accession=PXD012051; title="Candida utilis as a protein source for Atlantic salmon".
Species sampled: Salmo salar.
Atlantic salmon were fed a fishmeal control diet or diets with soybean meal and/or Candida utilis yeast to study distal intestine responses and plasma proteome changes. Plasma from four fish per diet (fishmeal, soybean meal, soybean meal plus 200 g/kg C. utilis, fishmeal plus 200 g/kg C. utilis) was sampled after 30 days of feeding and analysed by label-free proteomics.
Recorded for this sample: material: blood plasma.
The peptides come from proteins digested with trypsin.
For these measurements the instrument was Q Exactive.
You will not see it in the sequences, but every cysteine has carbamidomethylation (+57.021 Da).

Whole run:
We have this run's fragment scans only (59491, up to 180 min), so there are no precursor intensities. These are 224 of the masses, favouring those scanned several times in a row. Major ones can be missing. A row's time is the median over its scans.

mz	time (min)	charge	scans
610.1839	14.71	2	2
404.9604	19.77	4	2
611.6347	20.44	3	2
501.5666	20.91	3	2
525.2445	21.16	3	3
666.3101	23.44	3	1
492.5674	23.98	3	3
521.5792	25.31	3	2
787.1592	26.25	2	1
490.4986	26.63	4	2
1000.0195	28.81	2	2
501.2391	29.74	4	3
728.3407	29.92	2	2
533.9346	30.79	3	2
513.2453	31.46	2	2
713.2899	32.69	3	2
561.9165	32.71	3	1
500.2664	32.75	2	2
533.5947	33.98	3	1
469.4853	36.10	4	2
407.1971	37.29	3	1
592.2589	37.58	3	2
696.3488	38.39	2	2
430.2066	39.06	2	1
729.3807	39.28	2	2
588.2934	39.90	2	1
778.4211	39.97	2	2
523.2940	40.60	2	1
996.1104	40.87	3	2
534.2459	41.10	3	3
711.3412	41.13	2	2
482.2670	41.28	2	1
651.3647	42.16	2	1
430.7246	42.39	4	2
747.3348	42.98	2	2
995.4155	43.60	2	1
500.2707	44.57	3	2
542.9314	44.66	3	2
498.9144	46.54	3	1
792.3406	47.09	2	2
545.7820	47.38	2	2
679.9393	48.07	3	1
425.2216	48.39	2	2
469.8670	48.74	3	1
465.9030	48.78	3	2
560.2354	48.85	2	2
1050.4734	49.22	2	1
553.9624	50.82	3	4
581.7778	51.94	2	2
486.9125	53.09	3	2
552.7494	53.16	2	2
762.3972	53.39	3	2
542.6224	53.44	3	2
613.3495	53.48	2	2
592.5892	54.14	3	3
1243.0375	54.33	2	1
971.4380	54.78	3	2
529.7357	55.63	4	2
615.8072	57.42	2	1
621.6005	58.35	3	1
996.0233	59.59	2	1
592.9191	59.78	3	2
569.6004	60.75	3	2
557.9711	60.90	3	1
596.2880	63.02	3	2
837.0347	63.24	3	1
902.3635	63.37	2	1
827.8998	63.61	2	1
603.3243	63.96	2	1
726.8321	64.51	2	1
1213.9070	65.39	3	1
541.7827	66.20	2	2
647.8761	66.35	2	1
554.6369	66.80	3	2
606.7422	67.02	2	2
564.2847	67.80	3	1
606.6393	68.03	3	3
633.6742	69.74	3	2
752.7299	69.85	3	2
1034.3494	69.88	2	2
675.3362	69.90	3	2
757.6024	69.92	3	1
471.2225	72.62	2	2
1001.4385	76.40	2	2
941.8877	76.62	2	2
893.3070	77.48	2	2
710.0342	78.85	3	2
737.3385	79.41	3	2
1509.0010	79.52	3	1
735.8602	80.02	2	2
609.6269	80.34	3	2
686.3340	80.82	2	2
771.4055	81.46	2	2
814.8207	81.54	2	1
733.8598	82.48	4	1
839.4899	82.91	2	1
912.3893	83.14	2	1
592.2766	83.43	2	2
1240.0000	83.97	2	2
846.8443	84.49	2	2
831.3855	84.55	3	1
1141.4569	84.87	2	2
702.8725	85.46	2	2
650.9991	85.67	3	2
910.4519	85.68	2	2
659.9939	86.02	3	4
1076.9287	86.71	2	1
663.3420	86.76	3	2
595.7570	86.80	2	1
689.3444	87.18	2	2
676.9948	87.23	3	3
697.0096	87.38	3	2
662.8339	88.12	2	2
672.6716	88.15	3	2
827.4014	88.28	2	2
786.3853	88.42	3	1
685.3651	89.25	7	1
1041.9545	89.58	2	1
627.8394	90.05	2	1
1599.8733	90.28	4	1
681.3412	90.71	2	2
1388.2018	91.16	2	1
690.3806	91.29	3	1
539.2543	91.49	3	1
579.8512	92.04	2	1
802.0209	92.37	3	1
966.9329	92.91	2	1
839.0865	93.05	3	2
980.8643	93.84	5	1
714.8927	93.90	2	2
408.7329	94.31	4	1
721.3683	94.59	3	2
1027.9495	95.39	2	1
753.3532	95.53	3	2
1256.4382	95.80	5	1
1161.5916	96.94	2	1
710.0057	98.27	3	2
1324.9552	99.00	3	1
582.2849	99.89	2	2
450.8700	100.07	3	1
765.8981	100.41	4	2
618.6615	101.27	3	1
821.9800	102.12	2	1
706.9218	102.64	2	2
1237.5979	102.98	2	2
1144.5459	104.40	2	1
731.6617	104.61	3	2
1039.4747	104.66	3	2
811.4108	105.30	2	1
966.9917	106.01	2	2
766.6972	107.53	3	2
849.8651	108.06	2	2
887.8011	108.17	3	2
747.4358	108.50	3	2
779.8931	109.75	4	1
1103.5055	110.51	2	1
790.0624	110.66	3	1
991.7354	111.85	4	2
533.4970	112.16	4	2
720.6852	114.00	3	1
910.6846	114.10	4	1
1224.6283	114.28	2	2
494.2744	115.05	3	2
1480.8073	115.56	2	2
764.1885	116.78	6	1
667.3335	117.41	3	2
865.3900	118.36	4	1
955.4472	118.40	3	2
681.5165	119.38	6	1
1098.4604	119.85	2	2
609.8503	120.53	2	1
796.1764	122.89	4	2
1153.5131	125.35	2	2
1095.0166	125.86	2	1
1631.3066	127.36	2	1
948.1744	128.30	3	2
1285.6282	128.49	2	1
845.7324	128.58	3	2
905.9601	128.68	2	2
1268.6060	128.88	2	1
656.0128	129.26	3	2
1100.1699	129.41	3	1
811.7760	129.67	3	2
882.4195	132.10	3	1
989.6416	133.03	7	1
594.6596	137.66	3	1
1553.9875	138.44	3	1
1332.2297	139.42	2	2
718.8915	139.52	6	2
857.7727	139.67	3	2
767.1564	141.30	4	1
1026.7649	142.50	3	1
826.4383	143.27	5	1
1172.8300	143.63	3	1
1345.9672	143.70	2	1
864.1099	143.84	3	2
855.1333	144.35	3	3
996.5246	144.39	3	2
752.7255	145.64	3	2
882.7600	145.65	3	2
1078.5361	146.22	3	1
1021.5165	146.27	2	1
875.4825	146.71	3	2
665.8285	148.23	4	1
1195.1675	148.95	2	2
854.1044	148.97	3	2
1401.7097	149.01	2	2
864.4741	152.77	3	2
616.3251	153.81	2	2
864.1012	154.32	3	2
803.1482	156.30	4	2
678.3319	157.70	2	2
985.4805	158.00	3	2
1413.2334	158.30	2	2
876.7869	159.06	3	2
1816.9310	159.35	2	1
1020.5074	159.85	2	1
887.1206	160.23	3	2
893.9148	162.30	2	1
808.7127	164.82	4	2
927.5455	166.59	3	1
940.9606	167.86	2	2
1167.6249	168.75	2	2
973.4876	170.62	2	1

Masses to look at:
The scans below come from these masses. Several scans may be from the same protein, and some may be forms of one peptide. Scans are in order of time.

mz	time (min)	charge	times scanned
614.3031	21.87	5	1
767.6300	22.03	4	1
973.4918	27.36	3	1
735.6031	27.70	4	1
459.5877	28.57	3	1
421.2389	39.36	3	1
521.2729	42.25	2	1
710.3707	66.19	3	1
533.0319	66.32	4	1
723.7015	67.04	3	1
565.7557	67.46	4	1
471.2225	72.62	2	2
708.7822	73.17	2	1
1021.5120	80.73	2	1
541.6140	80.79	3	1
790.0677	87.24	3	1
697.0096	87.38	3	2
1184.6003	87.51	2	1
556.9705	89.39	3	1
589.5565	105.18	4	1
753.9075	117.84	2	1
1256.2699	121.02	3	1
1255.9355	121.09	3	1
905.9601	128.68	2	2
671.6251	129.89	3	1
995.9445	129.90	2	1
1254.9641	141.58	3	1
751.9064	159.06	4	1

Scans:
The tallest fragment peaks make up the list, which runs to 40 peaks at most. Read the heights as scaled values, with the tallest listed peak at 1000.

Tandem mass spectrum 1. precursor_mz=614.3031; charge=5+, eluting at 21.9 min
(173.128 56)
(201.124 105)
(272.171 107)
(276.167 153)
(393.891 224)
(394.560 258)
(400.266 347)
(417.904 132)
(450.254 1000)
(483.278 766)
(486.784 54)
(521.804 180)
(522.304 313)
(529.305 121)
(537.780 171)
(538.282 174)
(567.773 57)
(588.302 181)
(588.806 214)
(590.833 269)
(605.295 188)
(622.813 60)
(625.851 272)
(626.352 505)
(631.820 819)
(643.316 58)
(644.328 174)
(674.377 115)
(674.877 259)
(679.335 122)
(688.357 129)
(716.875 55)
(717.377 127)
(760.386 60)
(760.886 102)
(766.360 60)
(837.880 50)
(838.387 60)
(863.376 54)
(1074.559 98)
ID: VTGTHFKPSTSGSSSSSGLSTGSGTKDEPRK [highly likely]
From: Fibrinogen alpha chain isoform X1 (fga, A0A1S3SBW9)
Labelled peaks: 173.128: a2, 201.124: b2, 400.266: y3, 529.305: y4, 537.780: y10++, 538.282: y10++ M+1, 588.302: y11++, 588.806: y11++ M+1, 622.813: y12-H2O++, 631.820: y12++, 643.316: b6, 644.328: y5, 679.335: b14-NH3++, 688.357: y13++, 716.875: y14++, 760.386: y15++, 760.886: y15++ M+1, 766.360: y24+++, 837.880: b18-H2O++, 838.387: b18-NH3++, 1074.559: y10

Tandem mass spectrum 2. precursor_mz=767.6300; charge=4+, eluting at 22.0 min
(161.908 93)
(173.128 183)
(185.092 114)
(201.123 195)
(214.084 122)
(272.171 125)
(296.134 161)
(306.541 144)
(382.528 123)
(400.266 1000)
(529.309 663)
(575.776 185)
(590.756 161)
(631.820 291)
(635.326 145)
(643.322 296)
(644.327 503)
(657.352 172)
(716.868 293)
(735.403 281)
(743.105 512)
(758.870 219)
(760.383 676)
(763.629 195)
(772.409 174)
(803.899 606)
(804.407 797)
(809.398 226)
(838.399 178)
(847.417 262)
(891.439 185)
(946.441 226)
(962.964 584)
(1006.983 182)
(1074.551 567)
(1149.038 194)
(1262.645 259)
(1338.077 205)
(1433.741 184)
Same neutral mass as scan 1, in a different charge state and at about the same time. Recurring here: scan 1's b6, y3, y4, y5, y10, y12++, y14++ and y15++.
ID: VTGTHFKPSTSGSSSSSGLSTGSGTKDEPRK [highly likely]
From: Fibrinogen alpha chain isoform X1 (fga, A0A1S3SBW9)
Labelled peaks: 173.128: a2, 185.092: internal PS, 201.123: b2, 296.134: internal GTH, 400.266: y3, 529.309: y4, 631.820: y12++, 635.326: b13-H2O++, 643.322: b6, 644.327: y5, 716.868: y14++, 760.383: y15++, 803.899: y16++, 804.407: y16++ M+1, 838.399: y17-H2O++, 847.417: y17++, 962.964: y20++, 1074.551: y10, 1149.038: y24++, 1262.645: y12

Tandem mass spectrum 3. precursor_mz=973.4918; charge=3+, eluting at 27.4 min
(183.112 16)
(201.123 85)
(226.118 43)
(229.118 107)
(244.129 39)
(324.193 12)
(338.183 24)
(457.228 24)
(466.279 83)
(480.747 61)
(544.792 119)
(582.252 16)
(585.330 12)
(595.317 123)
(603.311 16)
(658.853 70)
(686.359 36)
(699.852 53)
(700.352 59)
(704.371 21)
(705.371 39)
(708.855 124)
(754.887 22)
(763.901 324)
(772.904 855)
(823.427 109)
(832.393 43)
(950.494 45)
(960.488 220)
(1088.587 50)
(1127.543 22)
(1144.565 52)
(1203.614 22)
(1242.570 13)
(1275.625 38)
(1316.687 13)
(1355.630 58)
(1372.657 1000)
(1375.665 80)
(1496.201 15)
ID: DQLQNSLNTWTKERDQPLNSLNFR picked at isotope +1 [about even]
From: Uncharacterized protein isoform X1 (LOC106591358, A0ABM3F6M6), if the peptide is right
Labelled peaks: 544.792: y9++, 582.252: b5-NH3, 1088.587: y9, 1203.614: y10

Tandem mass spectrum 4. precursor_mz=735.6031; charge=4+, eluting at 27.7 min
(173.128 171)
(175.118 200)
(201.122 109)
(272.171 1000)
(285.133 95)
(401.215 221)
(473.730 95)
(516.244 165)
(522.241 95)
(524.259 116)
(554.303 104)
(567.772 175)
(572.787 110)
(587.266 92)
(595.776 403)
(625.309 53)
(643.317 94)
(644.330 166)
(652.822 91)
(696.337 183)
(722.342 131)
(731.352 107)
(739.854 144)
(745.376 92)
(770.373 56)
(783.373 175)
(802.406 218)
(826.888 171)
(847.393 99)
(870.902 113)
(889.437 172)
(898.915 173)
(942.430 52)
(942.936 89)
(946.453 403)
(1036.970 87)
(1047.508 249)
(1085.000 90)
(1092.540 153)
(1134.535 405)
Compared with scan 1, the neutral mass is about 128.10 Da lighter. Recurring here: scan 1's b2 and b6. Shifted by that mass, divided by the ion's charge: that scan's y3 to 272.171 (y2 here), y4 to 401.215 (y3 here), y5 to 516.244 (y4 here), y10 to 946.453 (y9 here), y10++ to 473.730 (y9++ here).
ID: VTGTHFKPSTSGSSSSSGLSTGSGTKDEPR [almost certain]
From: Fibrinogen alpha chain isoform X1 (fga, A0A1S3SBW9)
Labelled peaks: 173.128: a2, 175.118: y1, 201.122: b2, 272.171: y2, 285.133: internal HF, 401.215: y3, 473.730: y9++, 516.244: y4, 524.259: y10++, 567.772: y11++, 625.309: b6-H2O, 643.317: b6, 644.330: y5, 652.822: y13++, 696.337: y14++, 722.342: b15-H2O++, 731.352: b15++, 739.854: y15++, 745.376: y6, 783.373: y16++, 802.406: y7, 826.888: y17++, 889.437: y8, 898.915: y19++, 942.430: y20++, 942.936: y20++ M+1, 946.453: y9, 1047.508: y10, 1085.000: y23++, 1134.535: y11

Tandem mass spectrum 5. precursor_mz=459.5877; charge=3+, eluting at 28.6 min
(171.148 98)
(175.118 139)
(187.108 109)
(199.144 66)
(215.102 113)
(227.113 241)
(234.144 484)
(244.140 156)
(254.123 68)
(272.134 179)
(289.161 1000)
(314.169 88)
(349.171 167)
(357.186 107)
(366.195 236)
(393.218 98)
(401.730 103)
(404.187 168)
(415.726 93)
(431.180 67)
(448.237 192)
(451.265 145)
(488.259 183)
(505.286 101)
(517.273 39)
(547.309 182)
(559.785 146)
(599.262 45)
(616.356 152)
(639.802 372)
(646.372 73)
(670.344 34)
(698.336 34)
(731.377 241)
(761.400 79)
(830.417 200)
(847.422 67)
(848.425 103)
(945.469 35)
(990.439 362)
ID: SRPFKDVVVDSK [almost certain]
From: Fibrinogen alpha chain isoform X1 (fga, A0A1S3SBW9)
Labelled peaks: 227.113: b2-NH3, 234.144: y2, 244.140: b2, 314.169: internal DVV, 349.171: y3, 357.186: b6-H2O++, 366.195: b6++, 415.726: b7++, 448.237: y4, 488.259: b4, 547.309: y5, 616.356: b5, 646.372: y6, 731.377: b6, 761.400: y7
Looks chimeric with: VCNRPAYLDNR, charge 3, m/z 459.89; its peaks: 175.118: y1, 289.161: y2, 404.187: y3, 517.273: y4, 698.336: b6, 848.425: y7

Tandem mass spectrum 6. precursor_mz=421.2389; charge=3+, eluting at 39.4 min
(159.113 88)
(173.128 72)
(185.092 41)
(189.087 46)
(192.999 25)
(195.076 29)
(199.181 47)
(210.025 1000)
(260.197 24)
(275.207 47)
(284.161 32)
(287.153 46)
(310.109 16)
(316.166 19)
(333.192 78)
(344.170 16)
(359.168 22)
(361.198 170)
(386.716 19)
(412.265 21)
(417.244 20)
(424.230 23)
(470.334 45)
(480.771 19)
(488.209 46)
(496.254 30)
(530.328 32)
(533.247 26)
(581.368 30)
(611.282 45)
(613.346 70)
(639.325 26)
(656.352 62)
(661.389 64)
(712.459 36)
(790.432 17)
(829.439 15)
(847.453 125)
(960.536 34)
ID: TSILGEGDTIKK [almost certain]
From: Apolipoprotein F (APOF, B5X1J5)
Labelled peaks: 189.087: b2, 275.207: y2, 284.161: b3-H2O, 386.716: y7-H2O++, 424.230: y8++, 480.771: y9++, 661.389: y6, 790.432: y7, 829.439: y8-H2O, 847.453: y8, 960.536: y9

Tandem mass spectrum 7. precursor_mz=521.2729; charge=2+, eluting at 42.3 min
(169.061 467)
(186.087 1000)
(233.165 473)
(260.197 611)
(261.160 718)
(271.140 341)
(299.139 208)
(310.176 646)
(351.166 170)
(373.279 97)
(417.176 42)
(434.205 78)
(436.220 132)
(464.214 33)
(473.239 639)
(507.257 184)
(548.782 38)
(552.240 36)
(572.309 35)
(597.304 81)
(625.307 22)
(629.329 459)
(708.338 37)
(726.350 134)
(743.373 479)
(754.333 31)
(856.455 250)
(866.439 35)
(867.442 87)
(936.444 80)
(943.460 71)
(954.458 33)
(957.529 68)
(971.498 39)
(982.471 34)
ID: ANLNGVYYK [almost certain]
From: Fibrinogen alpha chain isoform X1 (fga, A0A1S3SBW9)
Labelled peaks: 169.061: b2-NH3, 186.087: b2, 271.140: internal NGV, 310.176: y2, 434.205: internal NGVY, 473.239: y3, 572.309: y4, 629.329: y5, 726.350: y6-NH3, 743.373: y6, 856.455: y7

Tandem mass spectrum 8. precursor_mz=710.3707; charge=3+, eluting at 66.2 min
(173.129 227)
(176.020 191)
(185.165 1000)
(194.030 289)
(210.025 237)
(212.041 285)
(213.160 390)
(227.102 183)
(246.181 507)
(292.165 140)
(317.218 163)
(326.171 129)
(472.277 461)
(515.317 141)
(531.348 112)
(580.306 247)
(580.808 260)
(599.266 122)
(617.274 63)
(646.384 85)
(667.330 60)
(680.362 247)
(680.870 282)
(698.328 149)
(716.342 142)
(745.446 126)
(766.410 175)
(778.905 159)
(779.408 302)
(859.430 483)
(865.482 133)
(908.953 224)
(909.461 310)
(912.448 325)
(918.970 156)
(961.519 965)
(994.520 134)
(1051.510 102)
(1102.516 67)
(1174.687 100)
ID: YKSGLAEEQKEVFFPEVK picked at isotope +1 [highly likely]
From: Fibrinogen alpha chain isoform X1 (fga, A0A1S3SBW9)
Labelled peaks: 246.181: y2, 292.165: b2, 472.277: y4, 766.410: y6, 865.482: y7, 918.970: y16++, 994.520: y8

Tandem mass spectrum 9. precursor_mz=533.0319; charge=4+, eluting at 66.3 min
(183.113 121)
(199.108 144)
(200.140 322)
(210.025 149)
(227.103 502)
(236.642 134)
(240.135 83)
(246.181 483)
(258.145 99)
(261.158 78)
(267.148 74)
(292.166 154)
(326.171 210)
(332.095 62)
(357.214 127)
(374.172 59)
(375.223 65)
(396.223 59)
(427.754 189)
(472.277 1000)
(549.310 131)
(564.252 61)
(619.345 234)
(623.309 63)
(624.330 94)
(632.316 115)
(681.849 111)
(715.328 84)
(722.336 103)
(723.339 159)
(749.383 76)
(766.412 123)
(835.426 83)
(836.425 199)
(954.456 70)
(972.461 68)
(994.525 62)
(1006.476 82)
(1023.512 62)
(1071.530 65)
ID: YKSGLAEEQKEVFFPEVK picked at isotope +1 [almost certain]
From: Fibrinogen alpha chain isoform X1 (fga, A0A1S3SBW9)
Labelled peaks: 199.108: internal PE-CO, 227.103: internal PE, 236.642: y4++, 240.135: internal KE-H2O, 246.181: y2, 258.145: internal KE, 292.166: b2, 326.171: internal PEV, 357.214: y3-H2O, 374.172: internal FPE, 375.223: y3, 472.277: y4, 619.345: y5, 623.309: b11-H2O++, 632.316: b11++, 681.849: b12++, 749.383: b7, 766.412: y6, 994.525: y8, 1006.476: b9

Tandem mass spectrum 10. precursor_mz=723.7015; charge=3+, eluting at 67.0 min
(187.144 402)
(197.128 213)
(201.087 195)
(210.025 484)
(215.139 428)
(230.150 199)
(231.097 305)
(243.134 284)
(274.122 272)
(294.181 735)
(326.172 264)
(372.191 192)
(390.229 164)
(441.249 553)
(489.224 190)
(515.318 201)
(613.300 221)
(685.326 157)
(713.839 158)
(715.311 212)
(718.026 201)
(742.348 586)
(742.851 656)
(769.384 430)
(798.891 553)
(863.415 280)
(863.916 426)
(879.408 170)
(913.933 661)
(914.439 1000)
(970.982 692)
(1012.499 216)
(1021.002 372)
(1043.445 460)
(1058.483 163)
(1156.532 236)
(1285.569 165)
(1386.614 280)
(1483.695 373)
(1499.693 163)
ID: KTITELGGGGGTRGDGVGDFFK [almost certain]
From: Fibrinogen alpha chain isoform X1 (fga, A0A1S3SBW9)
Labelled peaks: 187.144: internal TI-CO, 197.128: internal TI-H2O, 215.139: internal TI, 230.150: b2, 231.097: internal TE, 243.134: internal EL, 294.181: y2, 441.249: y3, 613.300: y5, 685.326: y14++, 713.839: y15++, 718.026: parent-NH3+++, 742.348: y16++, 742.851: y16++ M+1, 769.384: y7, 798.891: y17++, 863.415: y18++, 863.916: y18++ M+1, 913.933: y19++, 914.439: y19++ M+1, 1012.499: y21-NH3++, 1021.002: y21++, 1483.695: y16

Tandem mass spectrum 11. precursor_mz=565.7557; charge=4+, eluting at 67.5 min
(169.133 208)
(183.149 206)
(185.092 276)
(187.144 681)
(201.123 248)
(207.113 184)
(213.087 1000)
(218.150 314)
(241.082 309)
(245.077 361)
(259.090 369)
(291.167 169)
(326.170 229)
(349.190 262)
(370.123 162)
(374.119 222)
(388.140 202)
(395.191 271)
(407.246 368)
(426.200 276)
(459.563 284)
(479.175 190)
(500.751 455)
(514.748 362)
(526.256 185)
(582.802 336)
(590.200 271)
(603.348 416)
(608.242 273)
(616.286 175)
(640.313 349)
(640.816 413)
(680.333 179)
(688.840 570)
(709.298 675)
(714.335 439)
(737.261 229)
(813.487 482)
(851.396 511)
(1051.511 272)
ID: FSDEEEFPDLSLHNNHMAK [almost certain]
From: creatine kinase (ckm1, B5DGN9)
Labelled peaks: 201.123: y2-NH3, 207.113: a2, 218.150: y2, 326.170: internal PDL, 349.190: y3, 374.119: internal DEE, 426.200: y7++, 459.563: y12+++, 479.175: b4, 526.256: y9++, 582.802: y10++, 640.313: y11++, 640.816: y11++ M+1, 680.333: y12-NH3++, 688.840: y12++, 714.335: y6, 737.261: b6, 851.396: y7, 1051.511: y9

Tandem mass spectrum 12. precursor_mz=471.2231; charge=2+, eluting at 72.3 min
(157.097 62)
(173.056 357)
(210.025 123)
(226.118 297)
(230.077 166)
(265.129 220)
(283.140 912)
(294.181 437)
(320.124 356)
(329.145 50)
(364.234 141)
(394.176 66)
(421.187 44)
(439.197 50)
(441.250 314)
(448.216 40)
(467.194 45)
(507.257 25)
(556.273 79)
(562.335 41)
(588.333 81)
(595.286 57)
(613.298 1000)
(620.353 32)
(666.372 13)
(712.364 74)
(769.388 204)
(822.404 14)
Compared with scan 10, this peptide measures about 1227.65 Da lighter. Recurring here: that scan's y2, y3, y5 and y7.
ID: GDGVGDFFK [almost certain]
From: Fibrinogen alpha chain isoform X1 (fga, A0A1S3SBW9)
Labelled peaks: 157.097: internal GV, 173.056: b2, 230.077: b3, 294.181: y2, 320.124: internal GDF, 329.145: b4, 441.250: y3, 467.194: internal GDFF, 556.273: y4, 595.286: y5-H2O, 613.298: y5, 712.364: y6, 769.388: y7

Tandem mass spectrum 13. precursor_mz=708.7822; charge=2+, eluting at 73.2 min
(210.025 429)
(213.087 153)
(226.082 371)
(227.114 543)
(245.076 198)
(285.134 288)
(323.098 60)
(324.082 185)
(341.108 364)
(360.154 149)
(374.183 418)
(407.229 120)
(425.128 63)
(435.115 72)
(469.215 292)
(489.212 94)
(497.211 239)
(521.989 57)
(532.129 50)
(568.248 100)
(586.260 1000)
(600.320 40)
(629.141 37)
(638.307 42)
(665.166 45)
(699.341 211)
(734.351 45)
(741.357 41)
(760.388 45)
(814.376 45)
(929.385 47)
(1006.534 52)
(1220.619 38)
ID: ENDEDDIPDFHA [almost certain]
From: Fibrinogen alpha chain isoform X1 (fga, A0A1S3SBW9)
Labelled peaks: 213.087: internal PD, 226.082: b2-H2O, 227.114: y2, 245.076: internal DE, 285.134: internal FH, 341.108: b3-H2O, 360.154: internal PDF, 374.183: y3, 489.212: y4, 497.211: internal PDFH, 568.248: y5-H2O, 586.260: y5, 699.341: y6, 814.376: y7, 929.385: y8

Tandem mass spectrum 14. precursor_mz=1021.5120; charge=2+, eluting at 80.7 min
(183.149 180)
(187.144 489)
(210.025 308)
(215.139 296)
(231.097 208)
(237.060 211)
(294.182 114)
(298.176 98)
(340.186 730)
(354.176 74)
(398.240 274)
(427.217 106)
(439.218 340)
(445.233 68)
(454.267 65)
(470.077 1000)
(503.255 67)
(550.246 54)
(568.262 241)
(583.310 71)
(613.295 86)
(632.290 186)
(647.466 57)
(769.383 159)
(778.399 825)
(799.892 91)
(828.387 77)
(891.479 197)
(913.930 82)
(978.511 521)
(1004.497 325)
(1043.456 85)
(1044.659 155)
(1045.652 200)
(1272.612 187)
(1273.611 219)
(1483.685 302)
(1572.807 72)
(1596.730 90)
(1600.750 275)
ID: TITELGGGGGTRGDGVGDFFK picked at isotope +1 [highly likely]
From: Fibrinogen alpha chain isoform X1 (fga, A0A1S3SBW9)
Labelled peaks: 187.144: a2, 215.139: b2, 294.182: y2, 298.176: b3-H2O, 427.217: b4-H2O, 613.295: y5, 769.383: y7, 913.930: y19++, 1272.612: b14, 1273.611: b14 M+1, 1483.685: y16, 1600.750: b18

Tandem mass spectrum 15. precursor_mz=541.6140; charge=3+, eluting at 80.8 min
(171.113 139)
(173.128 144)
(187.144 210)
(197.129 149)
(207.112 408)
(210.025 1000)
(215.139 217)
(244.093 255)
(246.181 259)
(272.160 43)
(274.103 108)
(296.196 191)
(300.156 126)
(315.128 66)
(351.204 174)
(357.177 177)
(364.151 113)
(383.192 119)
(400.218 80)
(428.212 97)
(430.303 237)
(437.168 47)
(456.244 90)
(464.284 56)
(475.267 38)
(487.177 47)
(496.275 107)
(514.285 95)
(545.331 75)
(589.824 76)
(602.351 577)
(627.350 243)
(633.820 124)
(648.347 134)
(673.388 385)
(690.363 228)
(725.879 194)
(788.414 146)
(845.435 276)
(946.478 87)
ID: LTVAEYTGDAGDALVK [almost certain]
From: Fibrinogen alpha chain isoform X1 (fga, A0A1S3SBW9)
Labelled peaks: 171.113: internal VA, 187.144: a2, 197.129: b2-H2O, 215.139: b2, 244.093: internal GDA, 246.181: y2, 272.160: internal TVA, 274.103: internal TGD, 296.196: b3-H2O, 300.156: internal VAE, 315.128: internal AGDA, 357.177: internal GDAL, 364.151: internal AEY, 430.303: y4, 437.168: internal YTGD, 496.275: b5-H2O, 514.285: b5, 545.331: y5, 602.351: y6, 673.388: y7, 788.414: y8, 845.435: y9, 946.478: y10

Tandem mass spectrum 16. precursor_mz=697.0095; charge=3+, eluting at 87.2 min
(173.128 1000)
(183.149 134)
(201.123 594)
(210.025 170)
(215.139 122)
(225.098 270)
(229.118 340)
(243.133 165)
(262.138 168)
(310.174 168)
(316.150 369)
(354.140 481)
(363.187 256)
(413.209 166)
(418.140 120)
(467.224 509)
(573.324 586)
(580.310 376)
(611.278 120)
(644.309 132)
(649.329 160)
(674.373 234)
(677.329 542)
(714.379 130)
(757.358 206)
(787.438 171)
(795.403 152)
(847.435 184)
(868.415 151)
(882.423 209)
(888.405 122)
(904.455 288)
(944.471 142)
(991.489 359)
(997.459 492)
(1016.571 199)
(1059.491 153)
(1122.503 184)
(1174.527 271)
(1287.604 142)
ID: DGPAERIEEVSGGLGCEALK picked at isotope +2 [highly likely]
From: Fibrinogen alpha chain isoform X1 (fga, A0A1S3SBW9)
Labelled peaks: 677.329: y6, 847.435: y8, 868.415: b8, 904.455: y9, 991.489: y10, 997.459: b9

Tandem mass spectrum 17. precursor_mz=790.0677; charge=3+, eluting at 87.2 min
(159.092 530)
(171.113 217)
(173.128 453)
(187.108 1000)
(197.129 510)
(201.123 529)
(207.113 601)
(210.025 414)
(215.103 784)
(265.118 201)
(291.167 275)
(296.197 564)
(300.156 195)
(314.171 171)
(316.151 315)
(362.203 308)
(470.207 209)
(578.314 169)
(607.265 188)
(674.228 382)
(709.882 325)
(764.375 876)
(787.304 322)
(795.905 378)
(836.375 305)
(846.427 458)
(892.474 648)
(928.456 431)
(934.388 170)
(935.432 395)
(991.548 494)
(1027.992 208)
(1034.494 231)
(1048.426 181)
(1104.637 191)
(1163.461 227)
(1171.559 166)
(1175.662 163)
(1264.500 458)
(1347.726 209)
Relative to scan 15, the neutral mass is about 745.36 Da heavier. Moved by the same mass: that scan's y2 to 991.548 (y10 here), y4 to 1175.662 (y12 here), y6 to 1347.726 (y14 here).
ID: LTVAEYTGDAGDALVKGESSLGSK [almost certain]
From: Fibrinogen alpha chain isoform X1 (fga, A0A1S3SBW9)
Labelled peaks: 197.129: b2-H2O, 291.167: y3, 296.197: b3-H2O, 300.156: internal VAE, 578.314: y6, 709.882: y15++, 764.375: y8, 795.905: y17++, 846.427: y18++, 892.474: y9, 991.548: y10, 1027.992: y21++, 1104.637: y11, 1175.662: y12, 1347.726: y14

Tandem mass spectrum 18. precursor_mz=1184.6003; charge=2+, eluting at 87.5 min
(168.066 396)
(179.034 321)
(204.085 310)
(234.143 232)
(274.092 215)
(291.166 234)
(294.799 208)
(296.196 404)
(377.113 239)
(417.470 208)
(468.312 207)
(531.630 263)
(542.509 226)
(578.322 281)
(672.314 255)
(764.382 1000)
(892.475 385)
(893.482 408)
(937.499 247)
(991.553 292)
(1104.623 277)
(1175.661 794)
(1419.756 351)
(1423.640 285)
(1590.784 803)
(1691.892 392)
The same neutral mass as scan 17, in a different charge state and at about the same time. The peaks in common include that scan's y3, y6, y8, y9, y10, y11 and y12.
ID: LTVAEYTGDAGDALVKGESSLGSK [highly likely]
From: Fibrinogen alpha chain isoform X1 (fga, A0A1S3SBW9)
Labelled peaks: 234.143: y2, 291.166: y3, 296.196: b3-H2O, 578.322: y6, 764.382: y8, 892.475: y9, 893.482: y9 M+1, 991.553: y10, 1104.623: y11, 1175.661: y12, 1590.784: y17

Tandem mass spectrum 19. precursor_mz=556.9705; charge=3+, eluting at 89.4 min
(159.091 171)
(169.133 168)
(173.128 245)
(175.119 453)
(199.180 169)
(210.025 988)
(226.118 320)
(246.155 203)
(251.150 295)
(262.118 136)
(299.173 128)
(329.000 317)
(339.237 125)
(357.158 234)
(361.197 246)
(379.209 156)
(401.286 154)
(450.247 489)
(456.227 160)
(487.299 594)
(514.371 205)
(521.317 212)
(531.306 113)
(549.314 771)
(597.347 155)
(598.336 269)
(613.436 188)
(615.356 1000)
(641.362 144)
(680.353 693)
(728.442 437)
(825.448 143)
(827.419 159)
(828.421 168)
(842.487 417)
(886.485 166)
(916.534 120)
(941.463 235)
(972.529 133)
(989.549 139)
ID: HLQAVMFNIQQLAR [almost certain]
From: Apolipoprotein F (APOF, B5X1J5)
Labelled peaks: 175.119: y1, 246.155: y2, 251.150: b2, 262.118: internal FN, 299.173: internal QAV, 361.197: b3-H2O, 379.209: b3, 450.247: b4, 487.299: y4, 521.317: a5, 531.306: b5-H2O, 549.314: b5, 598.336: y5-NH3, 615.356: y5, 680.353: b6, 728.442: y6, 825.448: y7-NH3, 827.419: b7, 828.421: b7 M+1, 842.487: y7, 941.463: b8, 972.529: y8-NH3, 989.549: y8

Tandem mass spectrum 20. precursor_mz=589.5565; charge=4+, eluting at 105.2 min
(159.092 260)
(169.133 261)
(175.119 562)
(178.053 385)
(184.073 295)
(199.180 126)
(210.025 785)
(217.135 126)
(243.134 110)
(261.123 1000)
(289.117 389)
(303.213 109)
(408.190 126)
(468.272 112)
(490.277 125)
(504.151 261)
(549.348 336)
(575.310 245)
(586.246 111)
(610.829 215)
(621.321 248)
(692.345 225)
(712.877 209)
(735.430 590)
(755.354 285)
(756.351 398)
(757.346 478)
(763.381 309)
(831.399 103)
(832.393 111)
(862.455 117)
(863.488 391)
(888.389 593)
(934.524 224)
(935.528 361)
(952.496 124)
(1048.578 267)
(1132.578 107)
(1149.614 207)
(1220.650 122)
ID: MAGKWWAVGFATNAQWFVKR picked at isotope +1 [almost certain]
From: Lipocalin (LIPO, B5XGC5)
Labelled peaks: 159.092: W immonium, 175.119: y1, 303.213: y2, 549.348: y4, 575.310: y9++, 610.829: y10++, 712.877: y12++, 735.430: y5, 831.399: b7, 863.488: y6, 934.524: y7, 935.528: y7 M+1, 1132.578: y9-NH3, 1149.614: y9, 1220.650: y10

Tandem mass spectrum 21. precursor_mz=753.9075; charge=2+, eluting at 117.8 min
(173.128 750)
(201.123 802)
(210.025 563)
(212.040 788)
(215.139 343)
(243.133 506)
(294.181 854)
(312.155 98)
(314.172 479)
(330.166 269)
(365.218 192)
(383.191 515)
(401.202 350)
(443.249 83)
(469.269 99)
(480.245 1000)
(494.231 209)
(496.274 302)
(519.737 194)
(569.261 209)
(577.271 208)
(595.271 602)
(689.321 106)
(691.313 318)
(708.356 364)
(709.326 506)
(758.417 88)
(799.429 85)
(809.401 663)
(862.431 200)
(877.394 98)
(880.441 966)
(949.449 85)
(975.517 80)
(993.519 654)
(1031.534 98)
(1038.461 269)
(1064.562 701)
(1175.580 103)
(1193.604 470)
ID: LSIEALATLDGEFK [almost certain]
From: creatine kinase (ckm1, B5DGN9)
Labelled peaks: 173.128: a2, 201.123: b2, 215.139: internal TL, 243.133: internal IE, 294.181: y2, 312.155: internal SIE-H2O, 314.172: internal IEA, 330.166: internal SIE, 401.202: internal SIEA, 443.249: b4, 480.245: y4, 496.274: b5-H2O, 595.271: y5, 708.356: y6, 809.401: y7, 862.431: y8-H2O, 880.441: y8, 975.517: y9-H2O, 993.519: y9, 1064.562: y10, 1193.604: y11

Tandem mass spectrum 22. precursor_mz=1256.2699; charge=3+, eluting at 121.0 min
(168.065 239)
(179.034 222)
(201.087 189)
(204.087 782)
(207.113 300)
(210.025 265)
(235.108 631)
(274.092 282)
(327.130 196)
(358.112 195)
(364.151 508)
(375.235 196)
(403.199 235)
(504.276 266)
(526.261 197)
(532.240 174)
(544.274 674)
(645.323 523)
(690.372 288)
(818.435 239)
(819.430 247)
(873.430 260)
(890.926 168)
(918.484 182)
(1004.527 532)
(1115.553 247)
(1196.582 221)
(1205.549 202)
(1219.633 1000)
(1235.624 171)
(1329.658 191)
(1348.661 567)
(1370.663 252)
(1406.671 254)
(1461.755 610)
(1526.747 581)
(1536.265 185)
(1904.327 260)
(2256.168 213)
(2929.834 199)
ID: YAEFSVEQASYVALDKQMDQLESQSVQSVETVR picked at isotope +2 [less likely] or YAEFSVEQASYVALDKQ(deam)MDQLESQSVQSVETVR picked at isotope +1 [less likely] or YAEFSVEQASYVALDKQMDQ(deam)LESQSVQSVETVR picked at isotope +1 [less likely]
From: Fibrinogen alpha chain isoform X1 (fga, A0A1S3SBW9)
Labelled peaks for the first candidate: 201.087: internal AE, 207.113: a2, 235.108: b2, 364.151: b3, 375.235: y3, 504.276: y4, 690.372: y6, 818.435: y7, 1004.527: y9, 1115.553: y10-NH3, 1219.633: y11, 1348.661: y12, 1370.663: y24++, 1461.755: y13

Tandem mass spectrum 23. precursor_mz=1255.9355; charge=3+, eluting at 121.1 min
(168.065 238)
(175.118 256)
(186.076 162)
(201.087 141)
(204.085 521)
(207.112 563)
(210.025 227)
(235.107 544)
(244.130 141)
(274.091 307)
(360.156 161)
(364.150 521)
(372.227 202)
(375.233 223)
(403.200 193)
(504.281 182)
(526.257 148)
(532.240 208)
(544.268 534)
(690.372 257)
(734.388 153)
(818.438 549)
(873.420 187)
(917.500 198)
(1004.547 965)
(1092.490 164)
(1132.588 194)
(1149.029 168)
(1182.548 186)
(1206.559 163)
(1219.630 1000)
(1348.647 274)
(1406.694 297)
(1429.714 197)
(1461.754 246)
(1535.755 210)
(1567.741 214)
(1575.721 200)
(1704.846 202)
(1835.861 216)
ID: YAEFSVEQASYVALDKQMDQLESQSVQSVETVR picked at isotope +1 [more likely than not] or YAEFSVEQASYVALDKQ(deam)MDQLESQSVQSVETVR [less likely]
From: Fibrinogen alpha chain isoform X1 (fga, A0A1S3SBW9)
Labelled peaks for the first candidate: 175.118: y1, 201.087: internal AE, 207.112: a2, 235.107: b2, 244.130: y4-NH3++, 364.150: b3, 375.233: y3, 504.281: y4, 690.372: y6, 818.438: y7, 917.500: y8, 1004.547: y9, 1132.588: y10, 1219.630: y11, 1348.647: y12, 1461.754: y13, 1704.846: y15, 1835.861: y16

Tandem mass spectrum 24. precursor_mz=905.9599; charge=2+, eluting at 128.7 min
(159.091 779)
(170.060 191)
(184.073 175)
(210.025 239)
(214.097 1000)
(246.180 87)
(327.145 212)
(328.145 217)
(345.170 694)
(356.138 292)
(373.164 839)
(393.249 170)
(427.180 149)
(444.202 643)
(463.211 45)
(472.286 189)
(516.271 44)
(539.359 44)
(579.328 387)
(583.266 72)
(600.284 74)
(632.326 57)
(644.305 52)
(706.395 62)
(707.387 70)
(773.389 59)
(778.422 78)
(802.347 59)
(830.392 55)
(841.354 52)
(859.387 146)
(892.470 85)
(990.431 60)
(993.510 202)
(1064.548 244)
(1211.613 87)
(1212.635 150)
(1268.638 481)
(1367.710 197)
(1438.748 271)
ID: WWAVGFATNAQWFVK [almost certain]
From: Lipocalin (LIPO, B5XGC5)
Labelled peaks: 159.091: W immonium, 246.180: y2, 345.170: a2, 373.164: b2, 393.249: y3, 444.202: b3, 579.328: y4, 600.284: b5, 707.387: y5, 778.422: y6, 892.470: y7, 993.510: y8, 1064.548: y9, 1211.613: y10, 1268.638: y11, 1367.710: y12, 1438.748: y13

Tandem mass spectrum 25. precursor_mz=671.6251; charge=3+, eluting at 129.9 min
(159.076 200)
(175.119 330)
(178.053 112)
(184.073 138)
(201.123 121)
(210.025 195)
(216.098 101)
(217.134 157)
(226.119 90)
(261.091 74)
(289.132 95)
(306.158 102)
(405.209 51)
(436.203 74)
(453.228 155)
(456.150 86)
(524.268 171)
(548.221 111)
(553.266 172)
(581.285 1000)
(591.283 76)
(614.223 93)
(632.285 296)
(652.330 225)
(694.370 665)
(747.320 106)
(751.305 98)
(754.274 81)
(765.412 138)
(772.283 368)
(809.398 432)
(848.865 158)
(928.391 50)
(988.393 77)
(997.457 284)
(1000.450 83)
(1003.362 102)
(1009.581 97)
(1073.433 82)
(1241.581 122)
ID: TGGTGFGGDPFGMDLGAFMR with a sodium ion in place of a proton (+21.982 Da) (unlocalised) [highly likely]
From: Fibrinogen alpha chain isoform X1 (fga, A0A1S3SBW9)
Labelled peaks: 159.076: b2, 175.119: y1, 216.098: b3, 289.132: y2-NH3, 306.158: y2, 436.203: y3-NH3, 453.228: y3, 524.268: y4, 548.221: internal PFGMD, 581.285: y5, 694.370: y6, 754.274: b9-H2O, 772.283: b9, 809.398: y7, 848.865: y16++, 997.457: y9, 1073.433: b12, 1241.581: y11

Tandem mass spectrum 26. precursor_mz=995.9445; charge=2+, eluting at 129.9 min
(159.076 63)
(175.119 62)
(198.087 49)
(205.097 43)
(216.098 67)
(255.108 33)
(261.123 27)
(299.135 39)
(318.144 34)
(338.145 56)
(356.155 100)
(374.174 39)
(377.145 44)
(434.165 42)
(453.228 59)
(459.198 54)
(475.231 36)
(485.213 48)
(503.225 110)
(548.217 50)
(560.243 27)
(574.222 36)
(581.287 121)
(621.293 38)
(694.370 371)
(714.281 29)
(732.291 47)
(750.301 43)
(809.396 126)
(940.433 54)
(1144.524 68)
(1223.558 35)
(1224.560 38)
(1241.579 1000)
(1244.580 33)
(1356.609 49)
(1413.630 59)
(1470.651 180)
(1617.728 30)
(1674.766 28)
Compared with scan 25, this peptide measures about 21.98 Da lighter. The peaks in common include that scan's b2, b3, y1, y3, y5, y6, y7 and y11. Moved by the same mass: scan 25's b9 to 750.301.
ID: TGGTGFGGDPFGMDLGAFMR [almost certain]
From: Fibrinogen alpha chain isoform X1 (fga, A0A1S3SBW9)
Labelled peaks: 159.076: b2, 175.119: y1, 198.087: b3-H2O, 205.097: internal GF, 216.098: b3, 299.135: b4-H2O, 356.155: b5-H2O, 377.145: internal FGGD, 453.228: y3, 503.225: b6-H2O, 548.217: internal PFGMD, 560.243: b7-H2O, 581.287: y5, 621.293: y11++, 694.370: y6, 732.291: b9-H2O, 750.301: b9, 809.396: y7, 940.433: y8, 1144.524: y10, 1223.558: y11-H2O, 1224.560: y11-NH3, 1241.579: y11, 1356.609: y12, 1413.630: y13, 1470.651: y14, 1617.728: y15

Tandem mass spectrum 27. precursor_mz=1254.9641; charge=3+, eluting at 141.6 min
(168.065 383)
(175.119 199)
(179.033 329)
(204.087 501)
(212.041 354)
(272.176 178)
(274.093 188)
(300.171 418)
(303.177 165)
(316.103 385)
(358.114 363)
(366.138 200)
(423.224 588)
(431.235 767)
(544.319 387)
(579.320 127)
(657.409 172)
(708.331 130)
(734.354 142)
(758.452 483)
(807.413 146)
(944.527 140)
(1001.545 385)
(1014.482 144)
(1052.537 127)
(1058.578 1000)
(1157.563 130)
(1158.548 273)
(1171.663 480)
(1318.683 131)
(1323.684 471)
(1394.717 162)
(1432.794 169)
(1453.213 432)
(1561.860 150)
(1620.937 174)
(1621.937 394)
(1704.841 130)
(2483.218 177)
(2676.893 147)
ID: INPSASLSSPPLN(deam)GVVEVYCDQGGFLGGWTLIQQR picked at isotope +2 [about even] or INPSASLSSPPLNGVVEVYCDQGGFLGGWTLIQQR picked at isotope +3 [less likely] or IN(deam)PSASLSSPPLNGVVEVYCDQGGFLGGWTLIQQR picked at isotope +2 [less likely] or INPSASLSSPPLNGVVEVYCDQ(deam)GGFLGGWTLIQQR picked at isotope +2 [less likely]
From: Fibrinogen alpha chain isoform X1 (fga, A0A1S3SBW9)
Labelled peaks for the first candidate: 175.119: y1, 303.177: y2, 423.224: internal PPLN(deam), 431.235: y3, 544.319: y4, 657.409: y5, 758.452: y6, 944.527: y7, 1001.545: y8, 1058.578: y9, 1171.663: y10, 1318.683: b14-H2O, 1432.794: y13

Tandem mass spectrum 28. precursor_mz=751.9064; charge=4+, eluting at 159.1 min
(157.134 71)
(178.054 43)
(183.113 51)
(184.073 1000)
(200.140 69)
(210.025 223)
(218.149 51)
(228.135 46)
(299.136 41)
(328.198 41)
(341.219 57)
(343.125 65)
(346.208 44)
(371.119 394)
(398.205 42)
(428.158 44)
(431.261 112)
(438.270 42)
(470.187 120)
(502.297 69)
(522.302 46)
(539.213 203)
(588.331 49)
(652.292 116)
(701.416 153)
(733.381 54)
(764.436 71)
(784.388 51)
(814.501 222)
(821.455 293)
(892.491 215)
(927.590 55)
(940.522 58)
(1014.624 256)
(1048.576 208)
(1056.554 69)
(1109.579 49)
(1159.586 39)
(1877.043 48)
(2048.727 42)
ID: AILSAVDLGTDALMAVTGGTVGVAGYVAGAGVK [about even]
From: Apolipoprotein F (APOF, B5X1J5), if the peptide is right
Labelled peaks: 157.134: a2, 228.135: internal GVA, 431.261: y5, 438.270: b5-H2O, 502.297: y6, 764.436: y8, 821.455: y9, 892.491: y10, 1048.576: y12, 1056.554: b11, 1109.579: b12-H2O

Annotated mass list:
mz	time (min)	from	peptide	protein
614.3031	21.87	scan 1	VTGTHFKPSTSGSSSSSGLSTGSGTKDEPRK	fga
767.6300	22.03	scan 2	VTGTHFKPSTSGSSSSSGLSTGSGTKDEPRK	fga
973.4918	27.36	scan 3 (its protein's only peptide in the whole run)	DQLQNSLNTWTKERDQPLNSLNFR picked at isotope +1 (uncertain)	Uncharacterized protein isoform X1 (A0ABM3F6M6), if the peptide is right (rests on one peptide)
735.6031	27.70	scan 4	VTGTHFKPSTSGSSSSSGLSTGSGTKDEPR	fga
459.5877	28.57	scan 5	SRPFKDVVVDSK	fga
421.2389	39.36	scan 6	TSILGEGDTIKK	APOF
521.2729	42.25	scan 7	ANLNGVYYK	fga
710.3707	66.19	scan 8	YKSGLAEEQKEVFFPEVK picked at isotope +1	fga
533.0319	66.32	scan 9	YKSGLAEEQKEVFFPEVK picked at isotope +1	fga
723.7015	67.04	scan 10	KTITELGGGGGTRGDGVGDFFK	fga
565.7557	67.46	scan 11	FSDEEEFPDLSLHNNHMAK	ckm1
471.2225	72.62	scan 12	GDGVGDFFK	fga
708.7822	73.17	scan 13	ENDEDDIPDFHA	fga
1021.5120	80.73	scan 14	TITELGGGGGTRGDGVGDFFK picked at isotope +1	fga
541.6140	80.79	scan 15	LTVAEYTGDAGDALVK	fga
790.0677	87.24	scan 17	LTVAEYTGDAGDALVKGESSLGSK	fga
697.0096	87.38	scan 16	DGPAERIEEVSGGLGCEALK picked at isotope +2	fga
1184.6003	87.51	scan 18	LTVAEYTGDAGDALVKGESSLGSK	fga
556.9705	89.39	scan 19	HLQAVMFNIQQLAR	APOF
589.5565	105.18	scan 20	MAGKWWAVGFATNAQWFVKR picked at isotope +1	LIPO
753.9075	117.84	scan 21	LSIEALATLDGEFK	ckm1
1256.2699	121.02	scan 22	YAEFSVEQASYVALDKQMDQLESQSVQSVETVR picked at isotope +2 (uncertain)	fga
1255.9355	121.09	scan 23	YAEFSVEQASYVALDKQMDQLESQSVQSVETVR picked at isotope +1 (uncertain)	fga
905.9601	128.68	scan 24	WWAVGFATNAQWFVK	LIPO
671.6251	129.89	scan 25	TGGTGFGGDPFGMDLGAFMR with a sodium ion in place of a proton (+21.982 Da); the site is not settled	fga
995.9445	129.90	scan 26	TGGTGFGGDPFGMDLGAFMR	fga
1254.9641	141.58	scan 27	INPSASLSSPPLN(deam)GVVEVYCDQGGFLGGWTLIQQR picked at isotope +2 (uncertain)	fga
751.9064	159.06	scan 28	AILSAVDLGTDALMAVTGGTVGVAGYVAGAGVK (uncertain)	APOF, if the peptide is right

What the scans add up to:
- Scans 1, 2, 4, 5, 7, 8, 9, 10, 12, 13, 14, 15, 16, 17, 18, 22, 23, 25, 26 and 27: 15 peptides of Fibrinogen alpha chain isoform X1 (fga, A0A1S3SBW9). These scans cover residues 184-216, 223-252, 274-325, 368-387, 442-473, 511-545, 620-643 and 689-697 of its 740 residues.
- Scans 6 and 19: 2 peptides of Apolipoprotein F (APOF, B5X1J5). These scans cover residues 38-49 and 201-214 of its 438 residues. Scan 28 may belong here too.
- Scans 11 and 21: 2 peptides of creatine kinase (ckm1, B5DGN9). These scans cover residues 13-31 and 156-169 of its 380 residues.
- Scans 20 and 24: 2 peptides of Lipocalin (LIPO, B5XGC5). These scans cover residues 31-50 of its 181 residues.